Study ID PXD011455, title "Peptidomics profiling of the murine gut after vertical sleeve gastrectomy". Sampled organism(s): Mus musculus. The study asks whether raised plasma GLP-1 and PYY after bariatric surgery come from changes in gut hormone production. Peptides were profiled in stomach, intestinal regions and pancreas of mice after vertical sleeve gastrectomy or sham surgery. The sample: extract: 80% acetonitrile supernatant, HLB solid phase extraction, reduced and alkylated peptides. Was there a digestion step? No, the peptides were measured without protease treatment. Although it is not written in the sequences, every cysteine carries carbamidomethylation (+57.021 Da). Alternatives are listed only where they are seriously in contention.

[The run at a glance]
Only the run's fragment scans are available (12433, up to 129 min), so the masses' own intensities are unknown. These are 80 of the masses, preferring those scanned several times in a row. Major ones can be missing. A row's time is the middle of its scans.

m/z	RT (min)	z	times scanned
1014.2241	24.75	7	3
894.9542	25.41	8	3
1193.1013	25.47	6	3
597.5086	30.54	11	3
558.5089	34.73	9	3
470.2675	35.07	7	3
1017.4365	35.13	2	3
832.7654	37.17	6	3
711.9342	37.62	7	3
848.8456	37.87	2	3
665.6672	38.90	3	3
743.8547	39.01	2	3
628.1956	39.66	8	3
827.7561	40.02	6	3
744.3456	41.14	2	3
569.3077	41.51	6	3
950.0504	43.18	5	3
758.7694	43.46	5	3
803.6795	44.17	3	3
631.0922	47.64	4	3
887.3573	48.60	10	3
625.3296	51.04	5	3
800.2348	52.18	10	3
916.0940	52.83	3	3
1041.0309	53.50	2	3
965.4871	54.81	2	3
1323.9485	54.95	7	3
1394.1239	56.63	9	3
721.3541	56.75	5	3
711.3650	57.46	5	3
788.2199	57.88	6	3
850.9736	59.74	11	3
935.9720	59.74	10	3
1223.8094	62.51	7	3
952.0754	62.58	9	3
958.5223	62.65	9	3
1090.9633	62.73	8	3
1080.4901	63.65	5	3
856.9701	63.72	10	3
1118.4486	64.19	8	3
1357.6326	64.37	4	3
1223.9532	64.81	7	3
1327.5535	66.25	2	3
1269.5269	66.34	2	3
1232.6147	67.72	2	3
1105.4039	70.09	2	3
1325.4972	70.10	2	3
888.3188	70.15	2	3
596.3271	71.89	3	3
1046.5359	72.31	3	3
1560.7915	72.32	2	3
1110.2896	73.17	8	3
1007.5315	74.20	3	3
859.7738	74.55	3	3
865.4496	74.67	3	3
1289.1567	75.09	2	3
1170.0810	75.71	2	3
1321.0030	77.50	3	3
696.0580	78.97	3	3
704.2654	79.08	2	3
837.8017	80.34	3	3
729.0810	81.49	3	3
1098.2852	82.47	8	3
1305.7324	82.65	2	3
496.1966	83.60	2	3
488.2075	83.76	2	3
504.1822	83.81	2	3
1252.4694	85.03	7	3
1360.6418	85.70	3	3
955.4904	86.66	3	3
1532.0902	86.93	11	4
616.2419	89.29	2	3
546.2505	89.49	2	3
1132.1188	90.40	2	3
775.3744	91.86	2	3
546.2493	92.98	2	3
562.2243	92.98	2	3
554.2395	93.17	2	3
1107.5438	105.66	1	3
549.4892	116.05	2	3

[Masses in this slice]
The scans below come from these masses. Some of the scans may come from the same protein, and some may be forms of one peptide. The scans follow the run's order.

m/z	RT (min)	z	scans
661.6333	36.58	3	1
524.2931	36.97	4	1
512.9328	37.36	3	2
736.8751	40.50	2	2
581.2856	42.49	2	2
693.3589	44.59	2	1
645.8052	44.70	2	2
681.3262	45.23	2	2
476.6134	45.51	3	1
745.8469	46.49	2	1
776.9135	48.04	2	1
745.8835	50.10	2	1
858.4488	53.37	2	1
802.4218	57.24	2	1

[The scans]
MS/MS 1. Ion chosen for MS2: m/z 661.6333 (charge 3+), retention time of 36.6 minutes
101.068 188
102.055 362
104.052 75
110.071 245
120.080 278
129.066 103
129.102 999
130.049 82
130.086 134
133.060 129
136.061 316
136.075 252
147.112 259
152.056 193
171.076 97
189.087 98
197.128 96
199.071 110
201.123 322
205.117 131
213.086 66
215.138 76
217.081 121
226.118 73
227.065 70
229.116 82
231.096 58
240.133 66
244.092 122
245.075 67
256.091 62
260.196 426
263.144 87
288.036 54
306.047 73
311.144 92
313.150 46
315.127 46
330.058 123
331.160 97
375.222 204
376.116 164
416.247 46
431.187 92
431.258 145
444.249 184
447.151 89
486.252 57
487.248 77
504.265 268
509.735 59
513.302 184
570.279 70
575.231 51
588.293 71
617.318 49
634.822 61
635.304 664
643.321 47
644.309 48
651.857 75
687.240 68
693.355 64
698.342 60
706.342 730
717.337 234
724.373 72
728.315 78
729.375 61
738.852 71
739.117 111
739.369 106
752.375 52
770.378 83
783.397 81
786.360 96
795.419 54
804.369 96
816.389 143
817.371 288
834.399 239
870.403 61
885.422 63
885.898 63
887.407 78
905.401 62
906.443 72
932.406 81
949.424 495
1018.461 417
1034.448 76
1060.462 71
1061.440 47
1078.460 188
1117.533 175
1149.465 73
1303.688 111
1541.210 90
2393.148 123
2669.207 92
Fragment annotation:
147.112: y1 +K
260.196: y2 +I
375.222: y3 +D
504.265: y4 +E
635.304: y5 +M
706.342: y6 +A
834.399: y7 +Q
949.424: y8 +D
1078.460: y9 +E
331.160: b3 +SKD
588.293: b6 +IGS
717.337: b7 +E
804.369: b8 +S
129.102: y1-H2O
130.086: y1-NH3
486.252: y4-H2O
816.389: y7-H2O
817.371: y7-NH3
932.406: y8-NH3
1060.462: y9-H2O
1061.440: y9-NH3
313.150: b3-H2O
786.360: b8-H2O
887.407: b9-H2O
315.127: internal DQA
376.116: internal MED
447.151: internal AMED
102.055: immonium E
104.052: immonium M
First choice: SKDIGSESTEDQAMEDIK (0.99)

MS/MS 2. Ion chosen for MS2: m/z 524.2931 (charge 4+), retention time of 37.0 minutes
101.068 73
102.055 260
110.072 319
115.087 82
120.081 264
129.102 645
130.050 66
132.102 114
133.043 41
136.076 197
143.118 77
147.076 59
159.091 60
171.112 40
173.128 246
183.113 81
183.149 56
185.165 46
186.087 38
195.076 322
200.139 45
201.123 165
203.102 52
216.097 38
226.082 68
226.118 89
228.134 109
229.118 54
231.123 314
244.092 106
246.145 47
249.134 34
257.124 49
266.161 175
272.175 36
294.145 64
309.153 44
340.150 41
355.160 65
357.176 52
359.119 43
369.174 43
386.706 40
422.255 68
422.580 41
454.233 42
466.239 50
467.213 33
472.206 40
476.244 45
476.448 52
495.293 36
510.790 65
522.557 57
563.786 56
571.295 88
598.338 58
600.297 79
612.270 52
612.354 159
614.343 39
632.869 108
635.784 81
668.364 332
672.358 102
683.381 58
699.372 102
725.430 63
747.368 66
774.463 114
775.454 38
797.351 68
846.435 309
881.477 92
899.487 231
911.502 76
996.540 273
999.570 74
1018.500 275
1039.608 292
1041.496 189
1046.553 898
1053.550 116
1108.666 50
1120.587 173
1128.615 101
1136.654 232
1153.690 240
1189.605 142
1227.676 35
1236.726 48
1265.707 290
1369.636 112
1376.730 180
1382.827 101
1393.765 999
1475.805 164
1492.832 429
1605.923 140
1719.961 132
Fragment annotation:
132.102: y1 +L
246.145: y2 +N
266.161: b2 +KH
1039.608: b9
1136.654: b10 +P
632.869: b11²⁺ +Q
1393.765: b12 +E
1492.832: b13 +V
1605.923: b14 +L
1719.961: b15 +N
228.134: y2-H2O
229.118: y2-NH3
357.176: y3-H2O
472.206: y4-NH3
683.381: y6-H2O
249.134: b2-NH3
1376.730: b12-NH3
1475.805: b13-NH3
1108.666: a10
355.160: internal PQE
102.055: immonium E
110.072: immonium H
First choice: KHPIKHQGLPQEVLNENL (0.99)

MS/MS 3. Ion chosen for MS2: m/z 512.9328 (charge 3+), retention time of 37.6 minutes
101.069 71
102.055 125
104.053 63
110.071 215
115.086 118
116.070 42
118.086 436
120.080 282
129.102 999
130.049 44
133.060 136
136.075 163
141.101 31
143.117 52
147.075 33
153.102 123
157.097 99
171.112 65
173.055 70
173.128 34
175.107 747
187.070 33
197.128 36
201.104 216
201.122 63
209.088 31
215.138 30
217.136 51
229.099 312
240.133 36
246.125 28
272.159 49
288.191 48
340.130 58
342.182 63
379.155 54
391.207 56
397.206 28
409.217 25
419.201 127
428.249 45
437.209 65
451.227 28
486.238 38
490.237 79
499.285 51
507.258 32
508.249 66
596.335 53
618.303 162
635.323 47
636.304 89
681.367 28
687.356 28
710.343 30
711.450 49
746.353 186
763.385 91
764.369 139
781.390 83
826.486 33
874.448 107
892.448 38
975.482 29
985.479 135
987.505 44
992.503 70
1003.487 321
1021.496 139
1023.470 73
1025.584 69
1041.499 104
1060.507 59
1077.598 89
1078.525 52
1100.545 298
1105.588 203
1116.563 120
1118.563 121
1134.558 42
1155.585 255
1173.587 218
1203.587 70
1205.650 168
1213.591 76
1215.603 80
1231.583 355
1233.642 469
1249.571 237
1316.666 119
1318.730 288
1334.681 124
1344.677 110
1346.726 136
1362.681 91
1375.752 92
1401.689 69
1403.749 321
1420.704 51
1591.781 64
Fragment annotation:
118.086: y1 +V
175.107: y2 +G
288.191: y3 +I
187.070: b2 +EG
437.209: b4 +IH
508.249: b5 +A
636.304: b6 +Q
764.369: b7 +Q
892.448: b8 +K
1021.496: b9 +E
1118.563: b10 +P
1362.681: b12 +MI
710.343: b13²⁺ +G
157.097: y2-H2O
419.201: b4-H2O
490.237: b5-H2O
618.303: b6-H2O
746.353: b7-H2O
874.448: b8-H2O
1003.487: b9-H2O
1100.545: b10-H2O
1231.583: b11-H2O
1344.677: b12-H2O
1401.689: b13-H2O
102.055: a1
272.159: a3
409.217: a4
1334.681: a12
507.258: precursor-NH3³⁺
342.182: internal PMI
486.238: internal KEPM
101.069: immonium Q
104.053: immonium M
110.071: immonium H
First choice: EGIHAQQKEPMIGV (0.99)

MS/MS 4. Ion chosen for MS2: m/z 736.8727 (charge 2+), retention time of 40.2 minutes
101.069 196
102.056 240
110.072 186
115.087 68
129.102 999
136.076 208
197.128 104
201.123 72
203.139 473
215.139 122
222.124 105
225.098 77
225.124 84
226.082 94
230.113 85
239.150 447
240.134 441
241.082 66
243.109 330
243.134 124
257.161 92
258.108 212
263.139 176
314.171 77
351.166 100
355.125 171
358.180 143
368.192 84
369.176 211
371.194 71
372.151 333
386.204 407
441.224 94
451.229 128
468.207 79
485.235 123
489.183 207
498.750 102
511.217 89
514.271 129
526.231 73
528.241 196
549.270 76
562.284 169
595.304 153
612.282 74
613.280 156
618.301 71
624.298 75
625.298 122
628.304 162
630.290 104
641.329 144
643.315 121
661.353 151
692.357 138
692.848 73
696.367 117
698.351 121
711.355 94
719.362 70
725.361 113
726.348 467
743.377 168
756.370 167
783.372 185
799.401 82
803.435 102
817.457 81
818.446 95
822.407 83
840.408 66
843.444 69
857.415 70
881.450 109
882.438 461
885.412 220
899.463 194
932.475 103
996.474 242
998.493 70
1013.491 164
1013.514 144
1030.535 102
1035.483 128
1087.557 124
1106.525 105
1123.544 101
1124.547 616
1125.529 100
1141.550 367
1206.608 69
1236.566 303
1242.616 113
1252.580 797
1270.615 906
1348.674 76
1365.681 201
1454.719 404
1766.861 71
Fragment annotation:
203.139: y2 +LA
843.444: y8
1087.557: y10 +PM(ox)
257.161: b2 +QK
386.204: b3 +E
630.290: b5 +PM(ox)
743.377: b6 +I
899.463: b8 +GV
1013.514: b9 +N
1141.550: b10 +Q
1270.615: b11 +E
692.357: b12²⁺ +L
314.171: y3-H2O
239.150: b2-H2O
240.134: b2-NH3
368.192: b3-H2O
369.176: b3-NH3
612.282: b5-H2O
725.361: b6-H2O
726.348: b6-NH3
783.372: b7-NH3
881.450: b8-H2O
882.438: b8-NH3
441.224: b8-H2O²⁺
996.474: b9-NH3
498.750: b9-NH3²⁺
1123.544: b10-H2O
1124.547: b10-NH3
562.284: b10-H2O²⁺
1206.608: b11-CH4SO
1252.580: b11-H2O
1365.681: b12-H2O
1242.616: a11
215.139: internal EL-CO
225.124: internal EL-H2O
230.113: internal QE-CO
243.109: internal NQ
243.134: internal EL
258.108: internal QE
358.180: internal PM(ox)I
371.194: internal QEL
372.151: internal NQE
485.235: internal NQEL
514.271: internal PM(ox)IGV
102.056: immonium E
First choice: QKEPM(ox)IGVNQELA (0.98)

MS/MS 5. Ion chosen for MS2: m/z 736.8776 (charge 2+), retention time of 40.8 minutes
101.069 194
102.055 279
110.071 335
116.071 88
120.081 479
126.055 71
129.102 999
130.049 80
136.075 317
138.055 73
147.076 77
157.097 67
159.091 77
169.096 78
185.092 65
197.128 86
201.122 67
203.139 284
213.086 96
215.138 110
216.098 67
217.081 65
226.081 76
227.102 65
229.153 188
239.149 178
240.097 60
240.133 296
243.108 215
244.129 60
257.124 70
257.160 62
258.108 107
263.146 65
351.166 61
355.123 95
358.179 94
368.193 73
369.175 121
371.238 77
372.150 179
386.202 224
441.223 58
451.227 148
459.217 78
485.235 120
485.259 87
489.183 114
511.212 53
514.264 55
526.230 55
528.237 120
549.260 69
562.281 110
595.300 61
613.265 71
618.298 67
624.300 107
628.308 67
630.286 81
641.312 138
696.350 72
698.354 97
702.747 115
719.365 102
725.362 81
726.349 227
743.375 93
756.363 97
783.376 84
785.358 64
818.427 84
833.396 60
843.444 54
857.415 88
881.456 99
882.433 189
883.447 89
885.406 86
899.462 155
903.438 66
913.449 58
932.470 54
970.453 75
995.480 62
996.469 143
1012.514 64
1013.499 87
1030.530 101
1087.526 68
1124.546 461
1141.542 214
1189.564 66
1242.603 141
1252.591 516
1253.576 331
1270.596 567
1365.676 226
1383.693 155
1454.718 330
The same precursor as scan 4. The peaks in common include scan 4's b3, b5, b6, b8, b9, b11, y2 and y8.
Fragment annotation:
203.139: y2 +LA
843.444: y8
1087.526: y10 +PM(ox)
257.160: b2 +QK
386.202: b3 +E
630.286: b5 +PM(ox)
743.375: b6 +I
899.462: b8 +GV
1013.499: b9 +N
1270.596: b11 +QE
1383.693: b12 +L
239.149: b2-H2O
240.133: b2-NH3
368.193: b3-H2O
369.175: b3-NH3
613.265: b5-NH3
725.362: b6-H2O
726.349: b6-NH3
783.376: b7-NH3
881.456: b8-H2O
882.433: b8-NH3
441.223: b8-H2O²⁺
995.480: b9-H2O
996.469: b9-NH3
1124.546: b10-NH3
562.281: b10-H2O²⁺
1252.591: b11-H2O
1253.576: b11-NH3
1365.676: b12-H2O
101.069: a1
1242.603: a11
358.179: internal PM(ox)I
372.150: internal NQE
485.235: internal NQEL
514.264: internal PM(ox)IGV
628.308: internal PM(ox)IGVN
102.055: immonium E
First choice: QKEPM(ox)IGVNQELA (0.98)

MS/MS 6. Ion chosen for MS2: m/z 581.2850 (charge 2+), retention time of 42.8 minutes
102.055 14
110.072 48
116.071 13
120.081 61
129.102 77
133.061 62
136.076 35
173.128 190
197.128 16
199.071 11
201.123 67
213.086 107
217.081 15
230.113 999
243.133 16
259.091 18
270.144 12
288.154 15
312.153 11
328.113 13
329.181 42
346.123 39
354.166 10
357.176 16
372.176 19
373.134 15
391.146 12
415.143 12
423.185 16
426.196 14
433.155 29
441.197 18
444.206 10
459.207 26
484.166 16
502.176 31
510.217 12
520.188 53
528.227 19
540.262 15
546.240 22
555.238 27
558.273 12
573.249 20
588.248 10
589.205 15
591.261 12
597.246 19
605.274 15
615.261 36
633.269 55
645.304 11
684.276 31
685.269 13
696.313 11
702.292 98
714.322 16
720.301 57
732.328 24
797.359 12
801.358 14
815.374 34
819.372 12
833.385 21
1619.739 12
Fragment annotation:
133.061: y1 +N
230.113: y2 +P
329.181: y3 +V
201.123: b2 +SI
288.154: b3 +S
591.261: b6 +SSE
720.301: b7 +E
833.385: b8 +I
213.086: y2-NH3
312.153: y3-NH3
270.144: b3-H2O
357.176: b4-H2O
444.206: b5-H2O
573.249: b6-H2O
702.292: b7-H2O
815.374: b8-H2O
173.128: a2
197.128: internal VP
199.071: internal SE-H2O
217.081: internal SE
243.133: internal EI
259.091: internal EE
328.113: internal SEE-H2O
346.123: internal SEE
354.166: internal EEI-H2O
372.176: internal EEI
391.146: internal SSSE
433.155: internal SSEE
459.207: internal SEEI
102.055: immonium E
First choice: SISSSEEIVPN (0.99)

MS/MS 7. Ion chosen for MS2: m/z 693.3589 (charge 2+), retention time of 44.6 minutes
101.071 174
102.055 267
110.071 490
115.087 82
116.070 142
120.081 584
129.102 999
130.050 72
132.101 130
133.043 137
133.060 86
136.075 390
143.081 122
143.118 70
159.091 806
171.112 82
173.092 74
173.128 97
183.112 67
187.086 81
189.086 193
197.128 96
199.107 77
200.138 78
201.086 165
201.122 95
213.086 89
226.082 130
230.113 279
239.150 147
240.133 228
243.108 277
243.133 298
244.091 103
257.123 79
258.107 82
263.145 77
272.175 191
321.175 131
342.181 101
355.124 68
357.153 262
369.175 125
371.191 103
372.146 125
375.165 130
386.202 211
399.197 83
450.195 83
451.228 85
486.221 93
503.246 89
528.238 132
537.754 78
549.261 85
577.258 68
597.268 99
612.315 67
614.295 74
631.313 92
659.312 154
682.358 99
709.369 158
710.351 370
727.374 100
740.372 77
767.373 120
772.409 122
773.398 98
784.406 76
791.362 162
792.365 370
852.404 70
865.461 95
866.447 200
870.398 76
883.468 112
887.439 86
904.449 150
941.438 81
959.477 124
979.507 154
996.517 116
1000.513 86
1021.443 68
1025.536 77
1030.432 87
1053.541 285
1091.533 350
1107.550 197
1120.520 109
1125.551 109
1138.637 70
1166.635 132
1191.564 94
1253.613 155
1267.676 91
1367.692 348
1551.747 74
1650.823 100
Fragment annotation:
132.101: y1 +L
503.246: y4 +NQE
772.409: y7 +IGV
1000.513: y9 +PM
386.202: b3 +QKE
614.295: b5 +PM
727.374: b6 +I
784.406: b7 +G
883.468: b8 +V
1125.551: b10 +NQ
243.133: y2-H2O
371.191: y3-H2O
486.221: y4-NH3
239.150: b2-H2O
240.133: b2-NH3
369.175: b3-NH3
597.268: b5-NH3
709.369: b6-H2O
710.351: b6-NH3
767.373: b7-NH3
865.461: b8-H2O
866.447: b8-NH3
979.507: b9-H2O
1107.550: b10-H2O
101.071: a1
342.181: internal PMI
399.197: internal GVNQ
612.315: internal PMIGVN
102.055: immonium E
First choice: QKEPMIGVNQEL (0.99)

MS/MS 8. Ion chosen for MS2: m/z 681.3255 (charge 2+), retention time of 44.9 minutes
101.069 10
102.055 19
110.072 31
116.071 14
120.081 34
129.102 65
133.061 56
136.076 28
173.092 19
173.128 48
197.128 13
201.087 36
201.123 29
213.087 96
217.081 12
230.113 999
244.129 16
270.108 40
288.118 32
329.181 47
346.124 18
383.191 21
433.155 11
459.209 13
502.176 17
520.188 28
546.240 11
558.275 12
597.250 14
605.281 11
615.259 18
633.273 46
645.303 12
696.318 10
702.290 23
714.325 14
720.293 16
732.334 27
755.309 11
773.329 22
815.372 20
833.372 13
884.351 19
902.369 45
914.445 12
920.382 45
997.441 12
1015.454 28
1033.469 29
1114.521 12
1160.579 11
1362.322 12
Against scan 6, this peptide measures about 200.08 Da heavier. Recurring here: that scan's y1, y2 and y3. Shifted by that mass: scan 6's b7 to 920.382 (b9 here), b8 to 1033.469 (b10 here).
Fragment annotation:
133.061: y1 +N
230.113: y2 +P
329.181: y3 +V
201.087: b2 +AE
288.118: b3 +S
920.382: b9
1033.469: b10 +I
213.087: y2-NH3
270.108: b3-H2O
383.191: b4-H2O
773.329: b8-H2O
902.369: b9-H2O
1015.454: b10-H2O
1114.521: b11-H2O
173.092: a2
173.128: internal SI-CO
197.128: internal VP
201.123: internal SI
217.081: internal ES
346.124: internal SEE
433.155: internal SSEE
459.209: internal SEEI
102.055: immonium E
First choice: AESISSSEEIVPN (0.99)

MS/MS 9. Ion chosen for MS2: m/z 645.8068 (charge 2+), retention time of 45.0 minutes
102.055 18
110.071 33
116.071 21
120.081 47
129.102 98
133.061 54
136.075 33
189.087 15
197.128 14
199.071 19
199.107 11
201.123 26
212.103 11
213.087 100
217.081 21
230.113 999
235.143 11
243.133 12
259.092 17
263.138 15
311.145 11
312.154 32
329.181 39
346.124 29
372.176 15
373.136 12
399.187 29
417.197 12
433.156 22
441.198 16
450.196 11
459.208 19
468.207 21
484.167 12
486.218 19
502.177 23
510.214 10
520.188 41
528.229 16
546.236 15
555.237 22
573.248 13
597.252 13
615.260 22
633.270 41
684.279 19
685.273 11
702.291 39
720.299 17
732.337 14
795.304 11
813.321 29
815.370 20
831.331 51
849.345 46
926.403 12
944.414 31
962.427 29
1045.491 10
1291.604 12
Compared with scan 8, the neutral mass is about 71.04 Da lighter. Recurring here: scan 8's y1, y2 and y3. Shifted by that mass: scan 8's b3 to 217.081 (b2 here), b9 to 849.345 (b8 here), b10 to 962.427 (b9 here).
Fragment annotation:
133.061: y1 +N
230.113: y2 +P
329.181: y3 +V
217.081: b2 +ES
417.197: b4 +IS
720.299: b7 +SSE
849.345: b8 +E
962.427: b9 +I
212.103: y2-H2O
213.087: y2-NH3
199.071: b2-H2O
312.154: b3-H2O
399.187: b4-H2O
486.218: b5-H2O
573.248: b6-H2O
702.291: b7-H2O
831.331: b8-H2O
944.414: b9-H2O
102.055: a1
189.087: a2
197.128: internal VP
201.123: internal SI
243.133: internal EI
259.092: internal EE
346.124: internal SEE
372.176: internal EEI
433.156: internal SSEE
459.208: internal SEEI
First choice: ESISSSEEIVPN (0.99)

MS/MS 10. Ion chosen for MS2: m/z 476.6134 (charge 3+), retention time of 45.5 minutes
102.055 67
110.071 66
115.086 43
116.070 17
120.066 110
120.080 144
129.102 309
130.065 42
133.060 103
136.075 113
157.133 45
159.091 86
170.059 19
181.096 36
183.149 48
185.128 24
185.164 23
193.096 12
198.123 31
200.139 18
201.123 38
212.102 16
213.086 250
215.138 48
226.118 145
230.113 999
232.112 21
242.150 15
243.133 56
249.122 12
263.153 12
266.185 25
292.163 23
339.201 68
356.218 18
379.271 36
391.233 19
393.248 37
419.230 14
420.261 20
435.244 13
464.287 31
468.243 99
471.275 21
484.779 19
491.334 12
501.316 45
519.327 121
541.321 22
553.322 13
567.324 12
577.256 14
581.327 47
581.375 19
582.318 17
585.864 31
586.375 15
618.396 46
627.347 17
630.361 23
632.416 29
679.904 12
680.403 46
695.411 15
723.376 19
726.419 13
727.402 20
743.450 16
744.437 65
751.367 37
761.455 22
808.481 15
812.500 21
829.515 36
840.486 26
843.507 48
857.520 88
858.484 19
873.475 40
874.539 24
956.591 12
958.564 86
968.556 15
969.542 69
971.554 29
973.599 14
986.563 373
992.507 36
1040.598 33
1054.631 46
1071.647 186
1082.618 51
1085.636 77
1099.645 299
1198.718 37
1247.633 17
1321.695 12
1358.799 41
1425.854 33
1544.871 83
Fragment annotation:
133.060: y1 +N
230.113: y2 +P
292.163: b2 +KY
420.261: b3 +K
519.327: b4 +V
744.437: b6 +PQ
857.520: b7 +L
986.563: b8 +E
1099.645: b9 +I
1198.718: b10 +V
212.102: y2-H2O
213.086: y2-NH3
501.316: b4-H2O
840.486: b7-NH3
968.556: b8-H2O
969.542: b8-NH3
484.779: b8-H2O²⁺
1082.618: b9-NH3
541.321: b9-H2O²⁺
491.334: a4
958.564: a8
1071.647: a9
198.123: internal PQ-CO
215.138: internal LE-CO
226.118: internal PQ
242.150: internal QL
243.133: internal LE
339.201: internal PQL
356.218: internal LEI
391.233: internal YKV
468.243: internal PQLE
581.327: internal PQLEI
102.055: immonium E
136.075: immonium Y
First choice: KYKVPQLEIVPN (0.99)

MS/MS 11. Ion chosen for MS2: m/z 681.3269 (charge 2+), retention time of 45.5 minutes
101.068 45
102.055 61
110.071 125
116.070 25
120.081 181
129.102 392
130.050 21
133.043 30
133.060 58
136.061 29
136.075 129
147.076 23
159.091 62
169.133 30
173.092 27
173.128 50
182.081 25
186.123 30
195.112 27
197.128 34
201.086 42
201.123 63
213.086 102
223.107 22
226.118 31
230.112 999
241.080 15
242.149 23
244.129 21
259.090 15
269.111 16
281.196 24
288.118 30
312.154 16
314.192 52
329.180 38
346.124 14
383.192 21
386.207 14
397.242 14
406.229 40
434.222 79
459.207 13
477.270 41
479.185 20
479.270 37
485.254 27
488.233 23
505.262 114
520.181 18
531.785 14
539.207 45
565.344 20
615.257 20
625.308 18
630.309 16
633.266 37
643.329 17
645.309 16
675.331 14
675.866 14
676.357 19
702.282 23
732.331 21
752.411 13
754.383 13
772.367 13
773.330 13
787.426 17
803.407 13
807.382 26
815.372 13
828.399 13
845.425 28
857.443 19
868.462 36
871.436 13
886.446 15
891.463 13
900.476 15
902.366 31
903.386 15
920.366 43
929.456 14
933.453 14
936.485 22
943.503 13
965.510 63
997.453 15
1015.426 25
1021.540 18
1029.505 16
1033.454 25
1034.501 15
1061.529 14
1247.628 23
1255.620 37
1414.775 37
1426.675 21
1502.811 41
Same precursor as scan 8. Recurring here: that scan's b2, b3, b10, y1, y2 and y3.
Fragment annotation:
133.060: y1 +N
230.112: y2 +P
329.180: y3 +V
201.086: b2 +AE
288.118: b3 +S
488.233: b5 +IS
1033.454: b10
213.086: y2-NH3
312.154: y3-NH3
383.192: b4-H2O
773.330: b8-H2O
902.366: b9-H2O
173.092: a2
346.124: internal SEE
459.207: internal SEEI
102.055: immonium E
First choice: AESISSSEEIVPN (0.99)

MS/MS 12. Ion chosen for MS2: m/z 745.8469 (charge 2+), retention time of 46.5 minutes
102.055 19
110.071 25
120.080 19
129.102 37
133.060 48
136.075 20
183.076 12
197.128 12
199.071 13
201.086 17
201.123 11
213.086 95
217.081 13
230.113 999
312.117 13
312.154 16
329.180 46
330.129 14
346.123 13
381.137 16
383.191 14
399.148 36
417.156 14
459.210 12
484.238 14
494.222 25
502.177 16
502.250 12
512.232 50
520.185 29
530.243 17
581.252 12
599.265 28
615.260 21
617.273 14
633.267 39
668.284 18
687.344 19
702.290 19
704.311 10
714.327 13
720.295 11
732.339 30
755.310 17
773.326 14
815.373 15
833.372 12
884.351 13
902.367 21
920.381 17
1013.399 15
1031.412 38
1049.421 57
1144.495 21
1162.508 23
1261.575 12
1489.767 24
Relative to scan 11, the neutral mass is about 129.04 Da heavier. The peaks in common include that scan's y1, y2 and y3. Shifted by that mass: scan 11's b2 to 330.129 (b3 here), b3 to 417.156 (b4 here), b5 to 617.273 (b6 here), b10 to 1162.508 (b11 here).
Fragment annotation:
133.060: y1 +N
230.113: y2 +P
329.180: y3 +V
201.086: b2 +EA
330.129: b3 +E
417.156: b4 +S
530.243: b5 +I
617.273: b6 +S
704.311: b7 +S
920.381: b9 +SE
1049.421: b10 +E
1162.508: b11 +I
1261.575: b12 +V
213.086: y2-NH3
312.154: y3-NH3
183.076: b2-H2O
312.117: b3-H2O
399.148: b4-H2O
512.232: b5-H2O
599.265: b6-H2O
773.326: b8-H2O
902.367: b9-H2O
1031.412: b10-H2O
1144.495: b11-H2O
102.055: a1
502.250: a5
197.128: internal VP
199.071: internal ES-H2O
201.123: internal SI
217.081: internal ES
346.123: internal SEE
459.210: internal SEEI
First choice: EAESISSSEEIVPN (0.99)

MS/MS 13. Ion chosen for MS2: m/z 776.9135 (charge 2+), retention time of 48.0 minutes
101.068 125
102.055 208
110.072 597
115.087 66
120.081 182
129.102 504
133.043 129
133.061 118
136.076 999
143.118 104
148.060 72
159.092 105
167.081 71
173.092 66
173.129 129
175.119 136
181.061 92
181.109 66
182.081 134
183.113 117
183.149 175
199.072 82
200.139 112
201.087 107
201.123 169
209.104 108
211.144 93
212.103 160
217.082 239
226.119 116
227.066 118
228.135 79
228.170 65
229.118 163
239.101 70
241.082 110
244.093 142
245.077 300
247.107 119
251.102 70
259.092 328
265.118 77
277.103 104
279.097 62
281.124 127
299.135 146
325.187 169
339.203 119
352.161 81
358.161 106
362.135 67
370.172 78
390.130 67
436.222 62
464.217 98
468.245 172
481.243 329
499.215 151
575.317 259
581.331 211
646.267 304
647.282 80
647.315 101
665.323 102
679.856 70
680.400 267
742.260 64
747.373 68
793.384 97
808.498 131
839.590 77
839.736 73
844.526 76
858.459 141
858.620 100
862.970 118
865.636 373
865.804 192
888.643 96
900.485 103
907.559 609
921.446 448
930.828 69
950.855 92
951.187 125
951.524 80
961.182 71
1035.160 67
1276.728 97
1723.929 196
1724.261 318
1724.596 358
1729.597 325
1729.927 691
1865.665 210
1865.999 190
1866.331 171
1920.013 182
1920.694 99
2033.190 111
Fragment annotation:
148.060: y1 +E
277.103: y2 +E
646.267: y6
228.170: b2 +KV
808.498: b7
907.559: b8 +V
1276.728: b12
259.092: y2-H2O
211.144: b2-NH3
102.055: immonium E
First choice: KVPQLEIVPNSAEE (0.90)

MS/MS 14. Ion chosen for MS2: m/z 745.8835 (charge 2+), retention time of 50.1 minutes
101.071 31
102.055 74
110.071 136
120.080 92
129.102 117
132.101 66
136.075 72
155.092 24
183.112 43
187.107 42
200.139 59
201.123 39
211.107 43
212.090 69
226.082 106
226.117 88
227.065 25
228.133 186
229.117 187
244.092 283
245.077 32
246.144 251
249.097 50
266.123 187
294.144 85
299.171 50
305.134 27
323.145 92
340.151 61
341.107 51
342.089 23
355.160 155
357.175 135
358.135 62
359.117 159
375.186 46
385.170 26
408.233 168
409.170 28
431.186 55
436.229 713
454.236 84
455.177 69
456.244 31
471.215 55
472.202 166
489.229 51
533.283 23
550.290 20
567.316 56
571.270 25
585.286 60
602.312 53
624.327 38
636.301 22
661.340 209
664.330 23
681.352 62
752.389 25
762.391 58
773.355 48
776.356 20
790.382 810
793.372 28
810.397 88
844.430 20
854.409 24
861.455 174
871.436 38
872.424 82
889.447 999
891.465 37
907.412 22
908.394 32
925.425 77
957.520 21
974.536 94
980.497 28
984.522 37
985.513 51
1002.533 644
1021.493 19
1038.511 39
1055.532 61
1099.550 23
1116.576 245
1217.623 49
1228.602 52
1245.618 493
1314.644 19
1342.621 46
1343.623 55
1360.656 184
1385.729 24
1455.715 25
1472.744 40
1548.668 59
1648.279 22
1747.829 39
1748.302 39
Compared with scan 2, the neutral mass is about 603.39 Da lighter. Recurring here: scan 2's y1 and y2. Moved by the same mass: that scan's b9 to 436.229 (b4 here), b12 to 790.382 (b7 here), b13 to 889.447 (b8 here), b14 to 1002.533 (b9 here), b15 to 1116.576 (b10 here).
Fragment annotation:
132.101: y1 +L
246.144: y2 +N
375.186: y3 +E
489.229: y4 +N
602.312: y5 +L
1055.532: y9
266.123: b2 +HQ
323.145: b3 +G
436.229: b4 +L
533.283: b5 +P
661.340: b6 +Q
790.382: b7 +E
889.447: b8 +V
1002.533: b9 +L
1116.576: b10 +N
1245.618: b11 +E
228.133: y2-H2O
229.117: y2-NH3
357.175: y3-H2O
471.215: y4-H2O
472.202: y4-NH3
585.286: y5-NH3
1038.511: y9-NH3
249.097: b2-NH3
305.134: b3-H2O
773.355: b7-NH3
871.436: b8-H2O
872.424: b8-NH3
984.522: b9-H2O
985.513: b9-NH3
1099.550: b10-NH3
1228.602: b11-NH3
408.233: a4
762.391: a7
861.455: a8
974.536: a9
1217.623: a11
226.082: internal NE-H2O
226.117: internal PQ
244.092: internal NE
299.171: internal QGL
355.160: internal PQE
358.135: internal NEN
456.244: internal EVLN
567.316: internal PQEVL
681.352: internal PQEVLN
101.071: immonium Q
102.055: immonium E
110.071: immonium H
First choice: HQGLPQEVLNENL (0.99)

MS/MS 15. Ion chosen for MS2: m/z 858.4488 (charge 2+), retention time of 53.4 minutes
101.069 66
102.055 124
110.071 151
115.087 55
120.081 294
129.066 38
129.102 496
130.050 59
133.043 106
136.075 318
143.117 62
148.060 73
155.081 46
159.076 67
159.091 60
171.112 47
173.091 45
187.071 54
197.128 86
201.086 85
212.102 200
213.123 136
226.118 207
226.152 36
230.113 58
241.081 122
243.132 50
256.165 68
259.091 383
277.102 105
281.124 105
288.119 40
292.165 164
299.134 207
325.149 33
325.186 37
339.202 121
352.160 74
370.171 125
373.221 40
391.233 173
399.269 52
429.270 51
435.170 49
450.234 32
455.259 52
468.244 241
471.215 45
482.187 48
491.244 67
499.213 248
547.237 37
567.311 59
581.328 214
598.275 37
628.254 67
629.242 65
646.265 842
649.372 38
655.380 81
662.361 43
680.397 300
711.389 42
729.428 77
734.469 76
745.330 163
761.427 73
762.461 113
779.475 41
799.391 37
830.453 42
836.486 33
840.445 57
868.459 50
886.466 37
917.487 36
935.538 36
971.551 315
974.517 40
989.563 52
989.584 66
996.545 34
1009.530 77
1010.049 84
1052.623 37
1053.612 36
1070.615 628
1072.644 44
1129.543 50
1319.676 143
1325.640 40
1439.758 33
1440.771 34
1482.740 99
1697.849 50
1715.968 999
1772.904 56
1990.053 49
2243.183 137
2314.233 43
Against scan 13, this peptide measures about 163.07 Da heavier. Shared peaks include that scan's y1, y2 and y6. Moved by the same mass: that scan's b2 to 391.233 (b3 here), b7 to 971.551 (b8 here), b8 to 1070.615 (b9 here).
Fragment annotation:
148.060: y1 +E
277.102: y2 +E
435.170: y4 +SA
646.265: y6 +PN
745.330: y7 +V
1325.640: y12
292.165: b2 +YK
391.233: b3 +V
729.428: b6 +PQL
971.551: b8 +EI
1070.615: b9 +V
130.050: y1-H2O
259.091: y2-H2O
628.254: y6-H2O
629.242: y6-NH3
373.221: b3-H2O
840.445: b7-H2O
1052.623: b9-H2O
711.389: b13-H2O²⁺
281.124: internal PNS-H2O
288.119: internal SAE
299.134: internal PNS
325.186: internal VPQ
339.202: internal PQL
370.171: internal PNSA
468.244: internal PQLE
499.213: internal PNSAE
581.328: internal PQLEI
680.397: internal PQLEIV
101.069: immonium Q
102.055: immonium E
136.075: immonium Y
First choice: YKVPQLEIVPNSAEE (0.99)

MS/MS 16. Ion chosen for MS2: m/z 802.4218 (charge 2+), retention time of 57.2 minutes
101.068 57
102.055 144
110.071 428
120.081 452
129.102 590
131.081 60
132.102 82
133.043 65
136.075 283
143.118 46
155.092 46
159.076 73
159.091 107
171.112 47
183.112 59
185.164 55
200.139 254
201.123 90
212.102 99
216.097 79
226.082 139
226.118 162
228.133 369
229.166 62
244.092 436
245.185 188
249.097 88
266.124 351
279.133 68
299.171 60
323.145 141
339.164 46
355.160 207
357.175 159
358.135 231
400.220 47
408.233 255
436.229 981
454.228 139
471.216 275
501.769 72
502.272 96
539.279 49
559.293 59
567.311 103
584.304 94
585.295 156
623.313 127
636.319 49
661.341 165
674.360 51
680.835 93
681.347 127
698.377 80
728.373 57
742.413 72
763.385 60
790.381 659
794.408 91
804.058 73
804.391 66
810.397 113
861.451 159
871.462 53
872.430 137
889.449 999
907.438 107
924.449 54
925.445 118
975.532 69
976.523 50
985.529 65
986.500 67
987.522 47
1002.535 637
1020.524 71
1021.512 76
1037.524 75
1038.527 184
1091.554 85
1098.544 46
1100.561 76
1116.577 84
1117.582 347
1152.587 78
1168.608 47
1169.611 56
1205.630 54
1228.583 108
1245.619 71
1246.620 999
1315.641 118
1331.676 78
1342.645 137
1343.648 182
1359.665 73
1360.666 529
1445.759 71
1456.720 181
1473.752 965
Against scan 14, the neutral mass is about 113.08 Da heavier. The peaks in common include that scan's b4, b6, b7, b8, b9, b10, b11 and y1. Moved by the same mass: scan 14's y9 to 1168.608 (y10 here).
Fragment annotation:
132.102: y1 +L
245.185: y2 +L
1168.608: y10
266.124: b2 +HQ
323.145: b3 +G
436.229: b4 +L
661.341: b6 +PQ
790.381: b7 +E
889.449: b8 +V
1002.535: b9 +L
501.769: b9²⁺
1116.577: b10 +N
1245.619: b11 +E
623.313: b11²⁺
1359.665: b12 +N
584.304: y5-H2O
249.097: b2-NH3
872.430: b8-NH3
1228.583: b11-NH3
1342.645: b12-NH3
408.233: a4
861.451: a8
299.171: internal QGL
339.164: internal QEV-H2O
355.160: internal PQE
357.175: internal QEV
358.135: internal NEN
454.228: internal PQEV
471.216: internal LNEN
567.311: internal PQEVL
102.055: immonium E
110.071: immonium H
1169.611: y10+i
1343.648: b12-NH3+i
First choice: HQGLPQEVLNENLL (0.99)

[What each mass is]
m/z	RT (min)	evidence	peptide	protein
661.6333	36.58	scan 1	SKDIGSESTEDQAMEDIK	CSN1S1 of Bos taurus, a contaminant
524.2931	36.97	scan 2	KHPIKHQGLPQEVLNENL	CSN1S1 of Bos taurus, a contaminant
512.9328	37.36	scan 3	EGIHAQQKEPMIGV	CSN1S1 of Bos taurus, a contaminant
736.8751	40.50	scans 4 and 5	QKEPM(ox)IGVNQELA	CSN1S1 of Bos taurus, a contaminant
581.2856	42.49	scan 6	SISSSEEIVPN	CSN1S1 of Bos taurus, a contaminant
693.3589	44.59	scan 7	QKEPMIGVNQEL	CSN1S1 of Bos taurus, a contaminant
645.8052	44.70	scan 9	ESISSSEEIVPN	CSN1S1 of Bos taurus, a contaminant
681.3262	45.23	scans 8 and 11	AESISSSEEIVPN	CSN1S1 of Bos taurus, a contaminant
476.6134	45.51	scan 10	KYKVPQLEIVPN	CSN1S1 of Bos taurus, a contaminant
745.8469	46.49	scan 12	EAESISSSEEIVPN	CSN1S1 of Bos taurus, a contaminant
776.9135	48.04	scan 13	KVPQLEIVPNSAEE	CSN1S1 of Bos taurus, a contaminant
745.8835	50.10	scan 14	HQGLPQEVLNENL	CSN1S1 of Bos taurus, a contaminant
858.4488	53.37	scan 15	YKVPQLEIVPNSAEE	CSN1S1 of Bos taurus, a contaminant
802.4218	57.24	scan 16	HQGLPQEVLNENLL	CSN1S1 of Bos taurus, a contaminant

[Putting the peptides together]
- Scans 1, 2, 3, 4, 5, 6, 7, 8, 9, 10, 11, 12, 13, 14, 15 and 16: 14 peptides of Alpha-S1-casein (CSN1S1, P02662, Bos taurus), a common contaminant. These scans cover residues 18-36, 56-73, 76-89, 118-133 and 140-158 of its 214 residues.